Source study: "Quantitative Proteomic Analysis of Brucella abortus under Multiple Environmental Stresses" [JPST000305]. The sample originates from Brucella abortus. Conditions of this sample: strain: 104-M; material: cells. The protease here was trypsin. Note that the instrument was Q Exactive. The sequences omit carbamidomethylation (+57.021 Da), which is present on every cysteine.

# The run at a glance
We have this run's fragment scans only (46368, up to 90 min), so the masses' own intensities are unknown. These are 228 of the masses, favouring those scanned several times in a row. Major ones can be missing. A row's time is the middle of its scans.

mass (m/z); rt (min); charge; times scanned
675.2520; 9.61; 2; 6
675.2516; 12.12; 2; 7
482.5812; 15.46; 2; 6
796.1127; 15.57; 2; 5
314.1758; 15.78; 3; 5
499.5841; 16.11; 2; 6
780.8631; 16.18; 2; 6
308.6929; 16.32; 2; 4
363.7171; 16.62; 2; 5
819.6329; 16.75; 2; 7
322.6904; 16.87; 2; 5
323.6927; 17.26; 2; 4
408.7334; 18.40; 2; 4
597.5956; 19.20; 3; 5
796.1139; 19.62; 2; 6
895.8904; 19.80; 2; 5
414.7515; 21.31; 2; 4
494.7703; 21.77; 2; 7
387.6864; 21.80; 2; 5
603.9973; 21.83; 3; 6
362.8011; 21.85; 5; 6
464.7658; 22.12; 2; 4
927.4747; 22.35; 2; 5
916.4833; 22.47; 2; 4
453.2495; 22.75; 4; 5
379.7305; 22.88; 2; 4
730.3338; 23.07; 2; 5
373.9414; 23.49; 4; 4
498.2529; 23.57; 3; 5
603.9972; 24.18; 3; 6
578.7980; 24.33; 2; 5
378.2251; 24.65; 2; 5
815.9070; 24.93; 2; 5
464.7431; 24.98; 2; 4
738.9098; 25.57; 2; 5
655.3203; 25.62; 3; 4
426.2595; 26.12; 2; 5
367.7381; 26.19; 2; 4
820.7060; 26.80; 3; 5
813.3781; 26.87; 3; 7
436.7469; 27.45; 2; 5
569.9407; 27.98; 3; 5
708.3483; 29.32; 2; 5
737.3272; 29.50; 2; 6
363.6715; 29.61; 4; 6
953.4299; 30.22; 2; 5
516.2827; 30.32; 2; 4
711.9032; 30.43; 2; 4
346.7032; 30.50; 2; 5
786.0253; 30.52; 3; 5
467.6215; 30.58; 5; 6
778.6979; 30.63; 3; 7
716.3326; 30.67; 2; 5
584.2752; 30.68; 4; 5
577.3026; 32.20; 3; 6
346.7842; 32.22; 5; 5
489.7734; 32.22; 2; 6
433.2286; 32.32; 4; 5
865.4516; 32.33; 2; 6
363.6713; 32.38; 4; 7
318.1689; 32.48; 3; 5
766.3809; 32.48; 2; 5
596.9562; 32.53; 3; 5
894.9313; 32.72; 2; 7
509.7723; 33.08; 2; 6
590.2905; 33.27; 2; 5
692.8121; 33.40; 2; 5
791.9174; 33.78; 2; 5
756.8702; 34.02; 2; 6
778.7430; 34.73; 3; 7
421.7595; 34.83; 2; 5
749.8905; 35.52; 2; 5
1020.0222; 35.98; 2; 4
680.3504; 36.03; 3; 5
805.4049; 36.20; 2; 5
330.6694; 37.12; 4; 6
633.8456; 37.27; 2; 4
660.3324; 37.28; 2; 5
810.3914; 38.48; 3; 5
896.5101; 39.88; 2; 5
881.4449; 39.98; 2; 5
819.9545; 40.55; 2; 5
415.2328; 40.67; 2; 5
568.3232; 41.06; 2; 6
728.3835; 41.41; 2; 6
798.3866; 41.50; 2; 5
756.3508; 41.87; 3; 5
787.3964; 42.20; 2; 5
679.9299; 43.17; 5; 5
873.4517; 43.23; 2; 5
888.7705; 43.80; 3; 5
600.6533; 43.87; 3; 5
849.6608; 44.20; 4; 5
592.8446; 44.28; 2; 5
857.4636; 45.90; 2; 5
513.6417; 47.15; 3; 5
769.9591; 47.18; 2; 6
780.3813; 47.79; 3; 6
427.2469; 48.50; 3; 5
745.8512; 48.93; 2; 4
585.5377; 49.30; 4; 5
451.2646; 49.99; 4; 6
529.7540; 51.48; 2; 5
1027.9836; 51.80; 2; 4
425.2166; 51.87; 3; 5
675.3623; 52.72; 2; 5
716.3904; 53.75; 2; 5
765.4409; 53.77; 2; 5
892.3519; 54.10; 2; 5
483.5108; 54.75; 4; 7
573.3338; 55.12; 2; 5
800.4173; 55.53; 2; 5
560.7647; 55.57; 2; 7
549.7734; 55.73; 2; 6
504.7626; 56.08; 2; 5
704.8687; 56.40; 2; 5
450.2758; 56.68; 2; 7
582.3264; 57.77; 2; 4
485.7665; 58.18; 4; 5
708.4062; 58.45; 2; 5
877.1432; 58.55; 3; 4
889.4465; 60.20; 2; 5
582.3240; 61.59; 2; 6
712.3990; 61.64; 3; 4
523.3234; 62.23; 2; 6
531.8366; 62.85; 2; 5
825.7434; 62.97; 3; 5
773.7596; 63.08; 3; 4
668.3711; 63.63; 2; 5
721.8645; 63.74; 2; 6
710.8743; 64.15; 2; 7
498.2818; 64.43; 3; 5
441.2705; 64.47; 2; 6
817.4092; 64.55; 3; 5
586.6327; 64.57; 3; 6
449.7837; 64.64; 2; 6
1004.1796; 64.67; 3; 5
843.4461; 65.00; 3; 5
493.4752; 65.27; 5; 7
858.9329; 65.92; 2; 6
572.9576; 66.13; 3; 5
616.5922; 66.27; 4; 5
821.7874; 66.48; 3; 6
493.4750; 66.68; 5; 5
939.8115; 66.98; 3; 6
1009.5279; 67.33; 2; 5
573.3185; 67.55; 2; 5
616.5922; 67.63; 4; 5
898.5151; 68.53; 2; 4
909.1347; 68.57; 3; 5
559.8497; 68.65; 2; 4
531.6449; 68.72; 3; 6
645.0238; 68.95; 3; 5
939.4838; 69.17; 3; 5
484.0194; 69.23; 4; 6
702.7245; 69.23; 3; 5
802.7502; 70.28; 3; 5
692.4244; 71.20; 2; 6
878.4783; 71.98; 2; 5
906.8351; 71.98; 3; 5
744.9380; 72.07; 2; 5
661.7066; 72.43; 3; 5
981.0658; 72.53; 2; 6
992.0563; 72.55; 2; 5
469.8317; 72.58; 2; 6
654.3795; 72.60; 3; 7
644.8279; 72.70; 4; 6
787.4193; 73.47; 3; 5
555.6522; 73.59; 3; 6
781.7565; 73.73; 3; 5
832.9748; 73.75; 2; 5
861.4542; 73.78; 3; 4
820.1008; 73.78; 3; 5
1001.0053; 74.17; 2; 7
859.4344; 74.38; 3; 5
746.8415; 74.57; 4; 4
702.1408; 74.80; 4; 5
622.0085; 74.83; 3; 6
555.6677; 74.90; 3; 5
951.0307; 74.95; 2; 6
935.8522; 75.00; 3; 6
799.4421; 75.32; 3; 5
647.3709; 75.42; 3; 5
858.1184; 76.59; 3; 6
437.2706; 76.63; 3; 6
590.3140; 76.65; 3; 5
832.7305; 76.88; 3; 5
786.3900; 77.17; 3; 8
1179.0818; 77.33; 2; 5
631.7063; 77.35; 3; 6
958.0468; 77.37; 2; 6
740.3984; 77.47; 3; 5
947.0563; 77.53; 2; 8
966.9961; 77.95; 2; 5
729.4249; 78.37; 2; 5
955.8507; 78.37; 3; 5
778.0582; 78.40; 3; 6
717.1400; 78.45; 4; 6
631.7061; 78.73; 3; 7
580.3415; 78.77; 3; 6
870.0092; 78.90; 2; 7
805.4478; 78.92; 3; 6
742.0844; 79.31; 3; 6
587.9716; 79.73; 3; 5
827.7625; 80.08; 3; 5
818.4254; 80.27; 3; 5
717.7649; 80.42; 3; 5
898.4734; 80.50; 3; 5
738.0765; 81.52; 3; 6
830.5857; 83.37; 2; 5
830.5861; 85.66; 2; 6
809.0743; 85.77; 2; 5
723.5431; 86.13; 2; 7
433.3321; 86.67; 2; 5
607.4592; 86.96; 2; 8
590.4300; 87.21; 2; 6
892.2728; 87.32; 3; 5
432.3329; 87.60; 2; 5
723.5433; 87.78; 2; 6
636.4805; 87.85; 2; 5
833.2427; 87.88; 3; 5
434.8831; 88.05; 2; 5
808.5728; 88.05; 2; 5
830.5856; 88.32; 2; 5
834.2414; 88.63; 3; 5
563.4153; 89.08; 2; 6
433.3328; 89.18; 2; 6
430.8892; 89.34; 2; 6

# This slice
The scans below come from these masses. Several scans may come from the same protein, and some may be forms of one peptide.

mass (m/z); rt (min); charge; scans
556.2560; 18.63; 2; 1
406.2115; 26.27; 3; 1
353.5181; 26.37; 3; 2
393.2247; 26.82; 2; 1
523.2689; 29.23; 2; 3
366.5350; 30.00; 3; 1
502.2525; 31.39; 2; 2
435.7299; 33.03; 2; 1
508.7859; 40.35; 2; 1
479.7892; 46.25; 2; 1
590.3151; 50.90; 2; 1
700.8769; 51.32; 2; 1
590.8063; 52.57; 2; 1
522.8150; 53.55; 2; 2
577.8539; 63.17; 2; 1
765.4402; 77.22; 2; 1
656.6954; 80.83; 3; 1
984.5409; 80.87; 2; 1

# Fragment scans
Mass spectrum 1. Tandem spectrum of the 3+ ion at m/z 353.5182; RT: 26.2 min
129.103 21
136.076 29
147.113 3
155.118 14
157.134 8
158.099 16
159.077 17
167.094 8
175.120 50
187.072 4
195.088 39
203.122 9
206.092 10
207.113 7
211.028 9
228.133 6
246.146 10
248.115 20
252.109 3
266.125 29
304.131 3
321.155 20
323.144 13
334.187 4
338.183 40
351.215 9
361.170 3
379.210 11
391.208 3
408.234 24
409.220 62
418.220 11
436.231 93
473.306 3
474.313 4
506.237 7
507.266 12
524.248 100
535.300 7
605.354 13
Potential peptides:
- HGALGVDAYR - 99%
Protein: Glutamate--tRNA ligase 2 (gltX2, Q57CZ2)
Matched peaks:
129.103 21 ?
136.076 29 immonium Y
147.113 3 ?
155.118 14 ?
157.134 8 ?
158.099 16 ?
159.077 17 int DA-CO
167.094 8 a2
175.120 50 y1
187.072 4 int DA
195.088 39 b2
203.122 9 ?
206.092 10 ?
207.113 7 ?
211.028 9 ?
228.133 6 ?
246.146 10 ?
248.115 20 b3-H2O
252.109 3 ?
266.125 29 b3
304.131 3 ?
321.155 20 y2-NH3
323.144 13 ?
334.187 4 ?
338.183 40 y2
351.215 9 a4
361.170 3 ?
379.210 11 b4
391.208 3 y3-H2O
408.234 24 a5
409.220 62 y3
418.220 11 b5-H2O
436.231 93 b5
473.306 3 ?
474.313 4 ?
506.237 7 y4-H2O
507.266 12 ?
524.248 100 y4
535.300 7 b6
605.354 13 ?

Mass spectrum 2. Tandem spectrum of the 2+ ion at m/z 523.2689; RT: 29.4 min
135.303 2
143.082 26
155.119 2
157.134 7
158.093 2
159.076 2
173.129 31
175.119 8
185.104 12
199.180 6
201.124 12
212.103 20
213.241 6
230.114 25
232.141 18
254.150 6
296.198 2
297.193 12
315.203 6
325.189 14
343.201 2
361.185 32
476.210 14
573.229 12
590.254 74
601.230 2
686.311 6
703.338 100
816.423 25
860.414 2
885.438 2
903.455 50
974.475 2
Potential peptides:
- AASLLNDEGR - 99%
Protein: Glutamate--tRNA ligase 2 (gltX2, Q57CZ2)
Matched peaks:
135.303 2 ?
143.082 26 b2
155.119 2 ?
157.134 7 ?
158.093 2 y1-NH3
159.076 2 int AS
173.129 31 int SL-CO
175.119 8 y1
185.104 12 ?
199.180 6 ?
201.124 12 int SL
212.103 20 b3-H2O
213.241 6 ?
230.114 25 b3
232.141 18 y2
254.150 6 ?
296.198 2 ?
297.193 12 ?
315.203 6 a4
325.189 14 b4-H2O
343.201 2 b4
361.185 32 y3
476.210 14 y4
573.229 12 y5-NH3
590.254 74 y5
601.230 2 ?
686.311 6 y6-NH3
703.338 100 y6
816.423 25 y7
860.414 2 ?
885.438 2 y8-H2O
903.455 50 y8
974.475 2 ?

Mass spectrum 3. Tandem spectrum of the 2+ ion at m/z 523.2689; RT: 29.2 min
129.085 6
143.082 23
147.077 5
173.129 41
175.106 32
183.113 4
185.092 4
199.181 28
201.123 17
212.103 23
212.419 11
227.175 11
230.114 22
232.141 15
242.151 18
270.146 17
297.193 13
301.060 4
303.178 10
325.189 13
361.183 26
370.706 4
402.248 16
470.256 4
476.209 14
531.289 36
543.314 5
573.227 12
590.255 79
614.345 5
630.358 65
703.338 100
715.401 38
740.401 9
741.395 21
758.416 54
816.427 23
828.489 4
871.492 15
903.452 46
Same precursor as scan 2 and at about the same time. Shared peaks include scan 2's b3, y2, y3, y4, y5, y6, y7 and y8.
Potential peptides:
- AASLLNDEGR - 99%
Protein: Glutamate--tRNA ligase 2 (gltX2, Q57CZ2)
Matched peaks:
129.085 6 ?
143.082 23 b2
147.077 5 ?
173.129 41 int SL-CO
175.106 32 ?
183.113 4 int SL-H2O
185.092 4 ?
199.181 28 int LL-CO
201.123 17 int SL
212.103 23 b3-H2O
212.419 11 ?
227.175 11 int LL
230.114 22 b3
232.141 15 y2
242.151 18 ?
270.146 17 ?
297.193 13 ?
301.060 4 ?
303.178 10 ?
325.189 13 b4-H2O
361.183 26 y3
370.706 4 ?
402.248 16 ?
470.256 4 ?
476.209 14 y4
531.289 36 ?
543.314 5 ?
573.227 12 y5-NH3
590.255 79 y5
614.345 5 ?
630.358 65 ?
703.338 100 y6
715.401 38 ?
740.401 9 ?
741.395 21 ?
758.416 54 ?
816.427 23 y7
828.489 4 ?
871.492 15 ?
903.452 46 y8

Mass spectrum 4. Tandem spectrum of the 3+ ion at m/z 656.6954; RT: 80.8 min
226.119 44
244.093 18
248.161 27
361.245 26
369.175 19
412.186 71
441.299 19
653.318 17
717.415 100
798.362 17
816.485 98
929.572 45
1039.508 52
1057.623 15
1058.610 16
Potential peptides:
- EGVTPQADLGALVDQLLTK - 90%
Protein: YlxR domain-containing protein (BruAb1_2137, Q57AA1)
Matched peaks:
226.119 44 int PQ
244.093 18 int DQ
248.161 27 y2
361.245 26 y3
369.175 19 b4-H2O
412.186 71 int PQAD
441.299 19 ?
653.318 17 ?
717.415 100 y6
798.362 17 b8
816.485 98 y7
929.572 45 y8
1039.508 52 b11
1057.623 15 y10
1058.610 16 ?

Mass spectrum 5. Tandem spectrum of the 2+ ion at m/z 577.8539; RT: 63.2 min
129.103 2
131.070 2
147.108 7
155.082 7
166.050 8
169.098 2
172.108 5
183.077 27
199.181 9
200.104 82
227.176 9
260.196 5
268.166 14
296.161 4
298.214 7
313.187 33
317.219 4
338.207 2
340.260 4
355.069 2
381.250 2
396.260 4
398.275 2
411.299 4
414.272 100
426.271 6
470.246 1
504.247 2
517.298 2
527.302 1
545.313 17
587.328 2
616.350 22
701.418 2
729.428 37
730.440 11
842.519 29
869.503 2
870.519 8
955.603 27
Potential peptides:
- AQLLLAMPGLK - 99%
Protein: Glutamate--tRNA ligase 2 (gltX2, Q57CZ2)
Matched peaks:
129.103 2 y1-H2O
131.070 2 ?
147.108 7 ?
155.082 7 int PG
166.050 8 ?
169.098 2 ?
172.108 5 a2
183.077 27 b2-NH3
199.181 9 int LL-CO
200.104 82 b2
227.176 9 int LL
260.196 5 y2
268.166 14 int PGL
296.161 4 b3-NH3
298.214 7 int LLA
313.187 33 b3
317.219 4 y3
338.207 2 ?
340.260 4 int LLL
355.069 2 ?
381.250 2 ?
396.260 4 y4-H2O
398.275 2 a4
411.299 4 int LLLA
414.272 100 y4
426.271 6 b4
470.246 1 ?
504.247 2 ?
517.298 2 ?
527.302 1 ?
545.313 17 y5
587.328 2 ?
616.350 22 y6
701.418 2 ?
729.428 37 y7
730.440 11 ?
842.519 29 y8
869.503 2 ?
870.519 8 ?
955.603 27 y9

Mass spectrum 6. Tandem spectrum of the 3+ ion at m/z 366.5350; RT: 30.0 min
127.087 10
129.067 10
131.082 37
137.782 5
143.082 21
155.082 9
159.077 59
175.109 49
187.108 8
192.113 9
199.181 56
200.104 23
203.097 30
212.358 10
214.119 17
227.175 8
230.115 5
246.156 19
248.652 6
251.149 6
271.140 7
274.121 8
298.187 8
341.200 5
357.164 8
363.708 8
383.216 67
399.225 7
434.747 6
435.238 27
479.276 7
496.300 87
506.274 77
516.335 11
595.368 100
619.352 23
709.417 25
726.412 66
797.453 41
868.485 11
Potential peptides:
- TGAAAMVLHAR - 99%
Protein: YlxR domain-containing protein (BruAb1_2137, Q57AA1)
Matched peaks:
127.087 10 ?
129.067 10 int GA
131.082 37 a2
137.782 5 ?
143.082 21 int AA
155.082 9 ?
159.077 59 b2
175.109 49 ?
187.108 8 ?
192.113 9 y3++
199.181 56 ?
200.104 23 int GAA
203.097 30 ?
212.358 10 ?
214.119 17 int AAA
227.175 8 ?
230.115 5 b3
246.156 19 y2
248.652 6 y4++
251.149 6 int LH
271.140 7 int GAAA
274.121 8 int AAM
298.187 8 y5++
341.200 5 ?
357.164 8 ?
363.708 8 y6++
383.216 67 y3
399.225 7 y7++
434.747 6 y8++
435.238 27 ?
479.276 7 y4-NH3
496.300 87 y4
506.274 77 ?
516.335 11 ?
595.368 100 y5
619.352 23 ?
709.417 25 ?
726.412 66 y6
797.453 41 y7
868.485 11 y8

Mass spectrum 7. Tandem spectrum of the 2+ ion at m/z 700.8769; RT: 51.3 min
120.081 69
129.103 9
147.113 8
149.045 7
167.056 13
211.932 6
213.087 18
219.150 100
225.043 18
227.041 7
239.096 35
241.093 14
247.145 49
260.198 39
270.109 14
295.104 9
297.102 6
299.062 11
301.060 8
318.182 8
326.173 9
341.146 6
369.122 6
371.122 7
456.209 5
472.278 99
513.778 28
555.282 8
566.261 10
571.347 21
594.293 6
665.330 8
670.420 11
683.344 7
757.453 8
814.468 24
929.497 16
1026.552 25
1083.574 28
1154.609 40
Potential peptides:
- FVAGPDGSVVPDLK - 99%
Protein: YlxR domain-containing protein (BruAb1_2137, Q57AA1)
Matched peaks:
120.081 69 immonium F
129.103 9 y1-H2O
147.113 8 y1
149.045 7 ?
167.056 13 ?
211.932 6 ?
213.087 18 int PD
219.150 100 a2
225.043 18 ?
227.041 7 ?
239.096 35 ?
241.093 14 ?
247.145 49 b2
260.198 39 y2
270.109 14 int GPD
295.104 9 ?
297.102 6 ?
299.062 11 ?
301.060 8 ?
318.182 8 b3
326.173 9 int PDL
341.146 6 int AGPD
369.122 6 ?
371.122 7 ?
456.209 5 int PDGSV
472.278 99 y4
513.778 28 y10++
555.282 8 int PDGSVV
566.261 10 ?
571.347 21 y5
594.293 6 ?
665.330 8 ?
670.420 11 y6
683.344 7 ?
757.453 8 y7
814.468 24 y8
929.497 16 y9
1026.552 25 y10
1083.574 28 y11
1154.609 40 y12

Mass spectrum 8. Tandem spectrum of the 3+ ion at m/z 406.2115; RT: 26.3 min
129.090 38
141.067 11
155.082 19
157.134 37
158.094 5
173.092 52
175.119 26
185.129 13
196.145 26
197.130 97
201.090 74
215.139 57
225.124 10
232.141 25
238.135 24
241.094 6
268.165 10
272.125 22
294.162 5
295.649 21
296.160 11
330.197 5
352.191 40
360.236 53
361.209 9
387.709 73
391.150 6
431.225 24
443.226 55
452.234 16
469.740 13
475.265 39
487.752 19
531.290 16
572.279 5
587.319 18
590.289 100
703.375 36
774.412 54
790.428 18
Potential peptides:
- ELAEALDDKGR - 99%
Protein: Glutamate--tRNA ligase 2 (gltX2, Q57CZ2)
Matched peaks:
129.090 38 ?
141.067 11 ?
155.082 19 ?
157.134 37 int LA-CO
158.094 5 y1-NH3
173.092 52 int AE-CO
175.119 26 y1
185.129 13 int LA
196.145 26 ?
197.130 97 ?
201.090 74 int AE
215.139 57 a2
225.124 10 b2-H2O
232.141 25 y2
238.135 24 y4++
241.094 6 ?
268.165 10 ?
272.125 22 int AEA
294.162 5 ?
295.649 21 y5++
296.160 11 b3-H2O
330.197 5 ?
352.191 40 y6++
360.236 53 y3
361.209 9 ?
387.709 73 y7++
391.150 6 ?
431.225 24 ?
443.226 55 y8-H2O++
452.234 16 y8++
469.740 13 ?
475.265 39 y4
487.752 19 y9++
531.290 16 ?
572.279 5 y5-H2O
587.319 18 ?
590.289 100 y5
703.375 36 y6
774.412 54 y7
790.428 18 ?

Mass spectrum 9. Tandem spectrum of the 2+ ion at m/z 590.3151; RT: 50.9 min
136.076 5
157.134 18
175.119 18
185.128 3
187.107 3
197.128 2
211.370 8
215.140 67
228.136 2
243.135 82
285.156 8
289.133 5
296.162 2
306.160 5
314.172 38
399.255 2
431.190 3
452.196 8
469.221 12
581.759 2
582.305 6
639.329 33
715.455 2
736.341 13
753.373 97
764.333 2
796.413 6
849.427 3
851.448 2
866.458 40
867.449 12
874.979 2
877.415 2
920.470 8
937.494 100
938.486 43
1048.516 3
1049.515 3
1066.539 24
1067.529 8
Potential peptides:
- LEAINGLYMR - 99%
Protein: Glutamate--tRNA ligase 2 (gltX2, Q57CZ2)
Matched peaks:
136.076 5 immonium Y
157.134 18 int AI-CO
175.119 18 y1
185.128 3 int AI
187.107 3 ?
197.128 2 ?
211.370 8 ?
215.140 67 a2
228.136 2 int IN
243.135 82 b2
285.156 8 int ING
289.133 5 y2-NH3
296.162 2 b3-H2O
306.160 5 y2
314.172 38 b3
399.255 2 ?
431.190 3 ?
452.196 8 y3-NH3
469.221 12 y3
581.759 2 ?
582.305 6 y4
639.329 33 y5
715.455 2 ?
736.341 13 y6-NH3
753.373 97 y6
764.333 2 ?
796.413 6 ?
849.427 3 y7-NH3
851.448 2 ?
866.458 40 y7
867.449 12 ?
874.979 2 ?
877.415 2 ?
920.470 8 y8-NH3
937.494 100 y8
938.486 43 ?
1048.516 3 ?
1049.515 3 y9-NH3
1066.539 24 y9
1067.529 8 ?

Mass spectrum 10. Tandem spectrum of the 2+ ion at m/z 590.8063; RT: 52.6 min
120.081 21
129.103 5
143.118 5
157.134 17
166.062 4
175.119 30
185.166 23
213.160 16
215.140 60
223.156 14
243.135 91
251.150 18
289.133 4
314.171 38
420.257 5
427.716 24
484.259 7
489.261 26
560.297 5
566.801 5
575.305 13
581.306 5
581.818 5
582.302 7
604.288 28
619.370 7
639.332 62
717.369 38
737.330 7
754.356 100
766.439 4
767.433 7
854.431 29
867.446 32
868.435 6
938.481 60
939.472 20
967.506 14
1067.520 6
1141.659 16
Compared with scan 9, this peptide measures about 0.98 Da heavier. Recurring here: scan 9's b2, b3, y1, y4 and y5. Moved by the same mass: that scan's y6 to 754.36, y7 to 867.45, y8 to 938.48, y9 to 1067.52.
Potential peptides:
- LEAIN[Deamidated]GLYMR - 99%
Protein: Glutamate--tRNA ligase 2 (gltX2, Q57CZ2)
Matched peaks:
120.081 21 ?
129.103 5 ?
143.118 5 ?
157.134 17 ?
166.062 4 ?
175.119 30 y1
185.166 23 ?
213.160 16 ?
215.140 60 a2
223.156 14 ?
243.135 91 b2
251.150 18 ?
289.133 4 y2-NH3
314.171 38 b3
420.257 5 ?
427.716 24 ?
484.259 7 ?
489.261 26 ?
560.297 5 ?
566.801 5 ?
575.305 13 ?
581.306 5 ?
581.818 5 ?
582.302 7 y4
604.288 28 ?
619.370 7 ?
639.332 62 y5
717.369 38 ?
737.330 7 y6-NH3
754.356 100 y6
766.439 4 ?
767.433 7 ?
854.431 29 ?
867.446 32 y7
868.435 6 ?
938.481 60 y8
939.472 20 ?
967.506 14 ?
1067.520 6 y9
1141.659 16 ?

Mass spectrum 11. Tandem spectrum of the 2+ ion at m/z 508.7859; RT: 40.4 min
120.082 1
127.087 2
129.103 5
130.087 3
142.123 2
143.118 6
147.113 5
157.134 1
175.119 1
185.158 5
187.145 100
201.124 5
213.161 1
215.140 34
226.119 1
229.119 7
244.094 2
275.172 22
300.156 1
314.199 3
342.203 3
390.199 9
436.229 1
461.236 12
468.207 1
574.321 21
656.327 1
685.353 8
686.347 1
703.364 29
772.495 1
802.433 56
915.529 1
Potential peptides:
- TLVELADGAK - 99%
Protein: Glutamate--tRNA ligase 2 (gltX2, Q57CZ2)
Matched peaks:
120.082 1 ?
127.087 2 ?
129.103 5 y1-H2O
130.087 3 y1-NH3
142.123 2 ?
143.118 6 ?
147.113 5 y1
157.134 1 ?
175.119 1 ?
185.158 5 ?
187.145 100 a2
201.124 5 y2-NH3
213.161 1 int LV
215.140 34 b2
226.119 1 ?
229.119 7 int VE
244.094 2 int ADG
275.172 22 y3
300.156 1 int LAD
314.199 3 ?
342.203 3 int LVE
390.199 9 y4
436.229 1 ?
461.236 12 y5
468.207 1 ?
574.321 21 y6
656.327 1 ?
685.353 8 y7-H2O
686.347 1 ?
703.364 29 y7
772.495 1 ?
802.433 56 y8
915.529 1 ?

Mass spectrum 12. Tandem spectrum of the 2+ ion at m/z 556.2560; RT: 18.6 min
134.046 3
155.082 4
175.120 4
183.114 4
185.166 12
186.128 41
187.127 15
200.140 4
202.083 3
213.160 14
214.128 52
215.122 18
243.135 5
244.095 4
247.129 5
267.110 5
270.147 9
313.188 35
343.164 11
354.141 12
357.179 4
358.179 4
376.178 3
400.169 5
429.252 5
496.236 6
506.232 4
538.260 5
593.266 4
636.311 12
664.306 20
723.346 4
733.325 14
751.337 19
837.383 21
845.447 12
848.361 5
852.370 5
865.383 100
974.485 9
Potential peptides:
- YRGESASNLD - 99%
Protein: YlxR domain-containing protein (BruAb1_2137, Q57AA1)
Matched peaks:
134.046 3 y1
155.082 4 ?
175.120 4 ?
183.114 4 ?
185.166 12 ?
186.128 41 ?
187.127 15 ?
200.140 4 ?
202.083 3 ?
213.160 14 ?
214.128 52 ?
215.122 18 ?
243.135 5 ?
244.095 4 ?
247.129 5 y2
267.110 5 ?
270.147 9 ?
313.188 35 ?
343.164 11 y3-H2O
354.141 12 ?
357.179 4 ?
358.179 4 ?
376.178 3 b7++
400.169 5 ?
429.252 5 ?
496.236 6 ?
506.232 4 b4
538.260 5 ?
593.266 4 b5
636.311 12 a6
664.306 20 b6
723.346 4 a7
733.325 14 b7-H2O
751.337 19 b7
837.383 21 a8
845.447 12 ?
848.361 5 b8-NH3
852.370 5 ?
865.383 100 b8
974.485 9 ?

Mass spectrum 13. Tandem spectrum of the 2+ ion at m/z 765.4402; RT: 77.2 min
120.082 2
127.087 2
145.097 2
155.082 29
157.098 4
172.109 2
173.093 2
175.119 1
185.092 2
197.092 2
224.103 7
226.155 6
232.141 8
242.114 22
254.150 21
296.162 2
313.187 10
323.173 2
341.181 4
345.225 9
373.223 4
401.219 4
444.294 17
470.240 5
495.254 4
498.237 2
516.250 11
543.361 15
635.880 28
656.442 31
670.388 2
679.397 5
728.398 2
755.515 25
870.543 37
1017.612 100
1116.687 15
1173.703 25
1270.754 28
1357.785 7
Potential peptides:
- ATSPGVFDVLVVLGR - 99%
Protein: Glutamate--tRNA ligase 2 (gltX2, Q57CZ2)
Matched peaks:
120.082 2 immonium F
127.087 2 ?
145.097 2 a2
155.082 29 b2-H2O
157.098 4 int GV
172.109 2 ?
173.093 2 b2
175.119 1 y1
185.092 2 int SP
197.092 2 ?
224.103 7 ?
226.155 6 ?
232.141 8 y2
242.114 22 b3-H2O
254.150 21 int PGV
296.162 2 ?
313.187 10 ?
323.173 2 ?
341.181 4 int SPGV
345.225 9 y3
373.223 4 ?
401.219 4 int PGVF
444.294 17 y4
470.240 5 ?
495.254 4 b6-H2O
498.237 2 ?
516.250 11 int PGVFD
543.361 15 y5
635.880 28 y12++
656.442 31 y6
670.388 2 y13-H2O++
679.397 5 y13++
728.398 2 ?
755.515 25 y7
870.543 37 y8
1017.612 100 y9
1116.687 15 y10
1173.703 25 y11
1270.754 28 y12
1357.785 7 y13

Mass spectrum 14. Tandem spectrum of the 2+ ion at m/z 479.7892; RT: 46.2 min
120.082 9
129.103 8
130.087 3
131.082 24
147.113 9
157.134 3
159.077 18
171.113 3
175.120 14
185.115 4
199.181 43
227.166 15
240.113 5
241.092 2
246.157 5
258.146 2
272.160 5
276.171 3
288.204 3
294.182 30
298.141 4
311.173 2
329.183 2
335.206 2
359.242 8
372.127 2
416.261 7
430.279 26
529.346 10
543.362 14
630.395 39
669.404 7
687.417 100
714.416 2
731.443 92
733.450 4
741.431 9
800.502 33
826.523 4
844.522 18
Potential peptides:
- SALGSLALAR - 99%
Protein: YlxR domain-containing protein (BruAb1_2137, Q57AA1)
Matched peaks:
120.082 9 ?
129.103 8 ?
130.087 3 ?
131.082 24 a2
147.113 9 ?
157.134 3 ?
159.077 18 b2
171.113 3 int LG
175.120 14 y1
185.115 4 ?
199.181 43 ?
227.166 15 ?
240.113 5 ?
241.092 2 ?
246.157 5 y2
258.146 2 int LGS
272.160 5 b3
276.171 3 ?
288.204 3 ?
294.182 30 ?
298.141 4 ?
311.173 2 b4-H2O
329.183 2 b4
335.206 2 y7-H2O++
359.242 8 y3
372.127 2 ?
416.261 7 ?
430.279 26 y4
529.346 10 ?
543.362 14 y5
630.395 39 y6
669.404 7 y7-H2O
687.417 100 y7
714.416 2 ?
731.443 92 ?
733.450 4 ?
741.431 9 ?
800.502 33 y8
826.523 4 ?
844.522 18 ?
Probable co-eluting peptide: ILTTLQIR [z=2] - 288.20 is y2 | 416.26 is y3 | 529.35 is y4 | 731.44 is y6 | 844.52 is y7

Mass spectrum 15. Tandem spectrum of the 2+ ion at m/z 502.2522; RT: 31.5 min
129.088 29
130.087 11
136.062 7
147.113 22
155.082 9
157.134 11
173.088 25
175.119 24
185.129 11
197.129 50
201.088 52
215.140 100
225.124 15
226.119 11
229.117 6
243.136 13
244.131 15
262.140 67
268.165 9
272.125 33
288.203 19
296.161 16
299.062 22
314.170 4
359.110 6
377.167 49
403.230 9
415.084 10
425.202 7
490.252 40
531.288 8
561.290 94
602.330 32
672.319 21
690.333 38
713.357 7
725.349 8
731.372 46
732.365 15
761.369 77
Compared with scan 8, the neutral mass is about 213.12 Da lighter. Moved by the same mass: that scan's y3 to 147.11 (y1 here), y4 to 262.14 (y2 here), y5 to 377.17 (y3 here), y6 to 490.25 (y4 here), y7 to 561.29 (y5 here).
Potential peptides:
- ELAEALDDK - 99%
Protein: Glutamate--tRNA ligase 2 (gltX2, Q57CZ2)
Matched peaks:
129.088 29 ?
130.087 11 y1-NH3
136.062 7 ?
147.113 22 y1
155.082 9 ?
157.134 11 int LA-CO
173.088 25 ?
175.119 24 ?
185.129 11 int LA
197.129 50 ?
201.088 52 int AE
215.140 100 a2
225.124 15 b2-H2O
226.119 11 ?
229.117 6 int LD
243.136 13 b2
244.131 15 y2-H2O
262.140 67 y2
268.165 9 ?
272.125 33 int AEA
288.203 19 ?
296.161 16 b3-H2O
299.062 22 ?
314.170 4 b3
359.110 6 ?
377.167 49 y3
403.230 9 ?
415.084 10 ?
425.202 7 b4-H2O
490.252 40 y4
531.288 8 ?
561.290 94 y5
602.330 32 ?
672.319 21 y6-H2O
690.333 38 y6
713.357 7 ?
725.349 8 ?
731.372 46 ?
732.365 15 ?
761.369 77 y7

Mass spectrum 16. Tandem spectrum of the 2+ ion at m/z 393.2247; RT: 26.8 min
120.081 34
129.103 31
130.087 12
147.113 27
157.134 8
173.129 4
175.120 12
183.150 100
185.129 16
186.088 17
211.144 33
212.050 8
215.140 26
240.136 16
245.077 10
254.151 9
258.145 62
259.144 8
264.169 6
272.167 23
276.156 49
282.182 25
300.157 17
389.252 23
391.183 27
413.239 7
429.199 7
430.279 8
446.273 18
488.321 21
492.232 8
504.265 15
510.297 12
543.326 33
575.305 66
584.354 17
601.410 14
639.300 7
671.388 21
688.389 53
Potential peptides:
- PLALDEK - 99%
Protein: Glutamate--tRNA ligase 2 (gltX2, Q57CZ2)
Matched peaks:
120.081 34 ?
129.103 31 y1-H2O
130.087 12 y1-NH3
147.113 27 y1
157.134 8 int LA-CO
173.129 4 ?
175.120 12 ?
183.150 100 a2
185.129 16 int LA
186.088 17 ?
211.144 33 b2
212.050 8 ?
215.140 26 ?
240.136 16 ?
245.077 10 int DE
254.151 9 ?
258.145 62 y2-H2O
259.144 8 ?
264.169 6 b3-H2O
272.167 23 ?
276.156 49 y2
282.182 25 b3
300.157 17 int ALD
389.252 23 ?
391.183 27 y3
413.239 7 int LALD
429.199 7 int ALDE
430.279 8 ?
446.273 18 ?
488.321 21 ?
492.232 8 ?
504.265 15 y4
510.297 12 b5
543.326 33 ?
575.305 66 y5
584.354 17 ?
601.410 14 ?
639.300 7 ?
671.388 21 ?
688.389 53 y6

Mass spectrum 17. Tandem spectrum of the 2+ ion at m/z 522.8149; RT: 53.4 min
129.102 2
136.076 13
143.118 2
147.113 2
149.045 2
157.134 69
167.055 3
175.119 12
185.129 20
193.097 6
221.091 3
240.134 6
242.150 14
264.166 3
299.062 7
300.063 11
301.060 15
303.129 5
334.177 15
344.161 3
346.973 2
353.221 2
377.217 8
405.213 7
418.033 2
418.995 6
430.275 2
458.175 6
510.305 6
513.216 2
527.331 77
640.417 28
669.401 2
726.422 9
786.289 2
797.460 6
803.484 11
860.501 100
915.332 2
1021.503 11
Potential peptides:
- AIGYLPAALR - 99%
Protein: Glutamate--tRNA ligase 2 (gltX2, Q57CZ2)
Matched peaks:
129.102 2 ?
136.076 13 immonium Y
143.118 2 ?
147.113 2 ?
149.045 2 ?
157.134 69 a2
167.055 3 ?
175.119 12 y1
185.129 20 b2
193.097 6 int GY-CO
221.091 3 int GY
240.134 6 int PAA
242.150 14 b3
264.166 3 y5++
299.062 7 ?
300.063 11 ?
301.060 15 ?
303.129 5 ?
334.177 15 int IGY
344.161 3 ?
346.973 2 ?
353.221 2 int LPAA
377.217 8 a4
405.213 7 b4
418.033 2 ?
418.995 6 ?
430.275 2 y4
458.175 6 ?
510.305 6 y5-NH3
513.216 2 ?
527.331 77 y5
640.417 28 y6
669.401 2 ?
726.422 9 ?
786.289 2 ?
797.460 6 ?
803.484 11 y7
860.501 100 y8
915.332 2 ?
1021.503 11 ?

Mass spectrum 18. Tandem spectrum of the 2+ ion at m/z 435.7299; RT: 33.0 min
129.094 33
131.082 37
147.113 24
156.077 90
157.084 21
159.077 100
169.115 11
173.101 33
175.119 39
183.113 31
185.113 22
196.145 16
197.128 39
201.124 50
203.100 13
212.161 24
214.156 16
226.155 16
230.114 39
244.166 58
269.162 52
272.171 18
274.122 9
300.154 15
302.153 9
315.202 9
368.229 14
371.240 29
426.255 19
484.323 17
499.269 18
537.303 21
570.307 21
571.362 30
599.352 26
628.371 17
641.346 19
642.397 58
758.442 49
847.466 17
Compared with scan 6, the neutral mass is about 227.14 Da lighter. Shared peaks include that scan's b2 and b3. Moved by the same mass: that scan's y3 to 156.08 (y1 here), y4 to 269.16 (y2 here), y5 to 368.23 (y3 here), y6 to 499.27 (y4 here), y7 to 570.31 (y5 here).
Potential peptides:
- TGAAAMVLH - 99%
Protein: YlxR domain-containing protein (BruAb1_2137, Q57AA1)
Matched peaks:
129.094 33 ?
131.082 37 a2
147.113 24 ?
156.077 90 y1
157.084 21 ?
159.077 100 b2
169.115 11 ?
173.101 33 ?
175.119 39 ?
183.113 31 ?
185.113 22 ?
196.145 16 ?
197.128 39 ?
201.124 50 ?
203.100 13 ?
212.161 24 ?
214.156 16 ?
226.155 16 ?
230.114 39 b3
244.166 58 ?
269.162 52 y2
272.171 18 ?
274.122 9 int AAM
300.154 15 ?
302.153 9 int AMV
315.202 9 ?
368.229 14 y3
371.240 29 ?
426.255 19 ?
484.323 17 ?
499.269 18 y4
537.303 21 ?
570.307 21 y5
571.362 30 ?
599.352 26 ?
628.371 17 ?
641.346 19 y6
642.397 58 ?
758.442 49 ?
847.466 17 ?

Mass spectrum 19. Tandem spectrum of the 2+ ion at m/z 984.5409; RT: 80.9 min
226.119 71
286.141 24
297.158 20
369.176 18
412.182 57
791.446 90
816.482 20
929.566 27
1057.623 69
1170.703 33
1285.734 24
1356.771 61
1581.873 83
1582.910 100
The same neutral mass as scan 4, at another charge and at about the same time. Shared peaks include scan 4's y7, y8 and y10.
Potential peptides:
- EGVTPQADLGALVDQLLTK - 90%
Protein: YlxR domain-containing protein (BruAb1_2137, Q57AA1)
Matched peaks:
226.119 71 int PQ
286.141 24 b3
297.158 20 int PQA
369.176 18 b4-H2O
412.182 57 int PQAD
791.446 90 y15++
816.482 20 y7
929.566 27 y8
1057.623 69 y10
1170.703 33 y11
1285.734 24 y12
1356.771 61 y13
1581.873 83 y15
1582.910 100 ?

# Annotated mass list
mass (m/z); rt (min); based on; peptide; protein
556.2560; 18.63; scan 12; YRGESASNLD; YlxR domain-containing protein (Q57AA1)
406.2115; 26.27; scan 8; ELAEALDDKGR; gltX2
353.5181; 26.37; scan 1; HGALGVDAYR; gltX2
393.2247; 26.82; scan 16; PLALDEK; gltX2
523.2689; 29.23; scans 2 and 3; AASLLNDEGR; gltX2
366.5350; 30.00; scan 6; TGAAAMVLHAR; YlxR domain-containing protein (Q57AA1)
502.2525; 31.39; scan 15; ELAEALDDK; gltX2
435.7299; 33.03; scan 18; TGAAAMVLH; YlxR domain-containing protein (Q57AA1)
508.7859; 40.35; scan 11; TLVELADGAK; gltX2
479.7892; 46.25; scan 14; SALGSLALAR; YlxR domain-containing protein (Q57AA1)
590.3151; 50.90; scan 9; LEAINGLYMR; gltX2
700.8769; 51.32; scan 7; FVAGPDGSVVPDLK; YlxR domain-containing protein (Q57AA1)
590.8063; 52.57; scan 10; LEAIN[Deamidated]GLYMR; gltX2
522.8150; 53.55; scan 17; AIGYLPAALR; gltX2
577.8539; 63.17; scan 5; AQLLLAMPGLK; gltX2
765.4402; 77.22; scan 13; ATSPGVFDVLVVLGR; gltX2
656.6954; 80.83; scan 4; EGVTPQADLGALVDQLLTK; YlxR domain-containing protein (Q57AA1)
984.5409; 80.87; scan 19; EGVTPQADLGALVDQLLTK; YlxR domain-containing protein (Q57AA1)

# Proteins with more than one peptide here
- Scans 1, 2, 3, 5, 8, 9, 10, 11, 13, 15, 16 and 17: 10 peptides of Glutamate--tRNA ligase 2 (gltX2, Q57CZ2). These scans cover residues 245-264, 306-315, 338-359, 364-373, 380-396 and 447-461 of its 473 residues.
- Scans 4, 6, 7, 12, 14, 18 and 19: 6 peptides of YlxR domain-containing protein (BruAb1_2137, Q57AA1). These scans cover residues 21-34, 66-94, 112-122 and 191-200 of its 200 residues.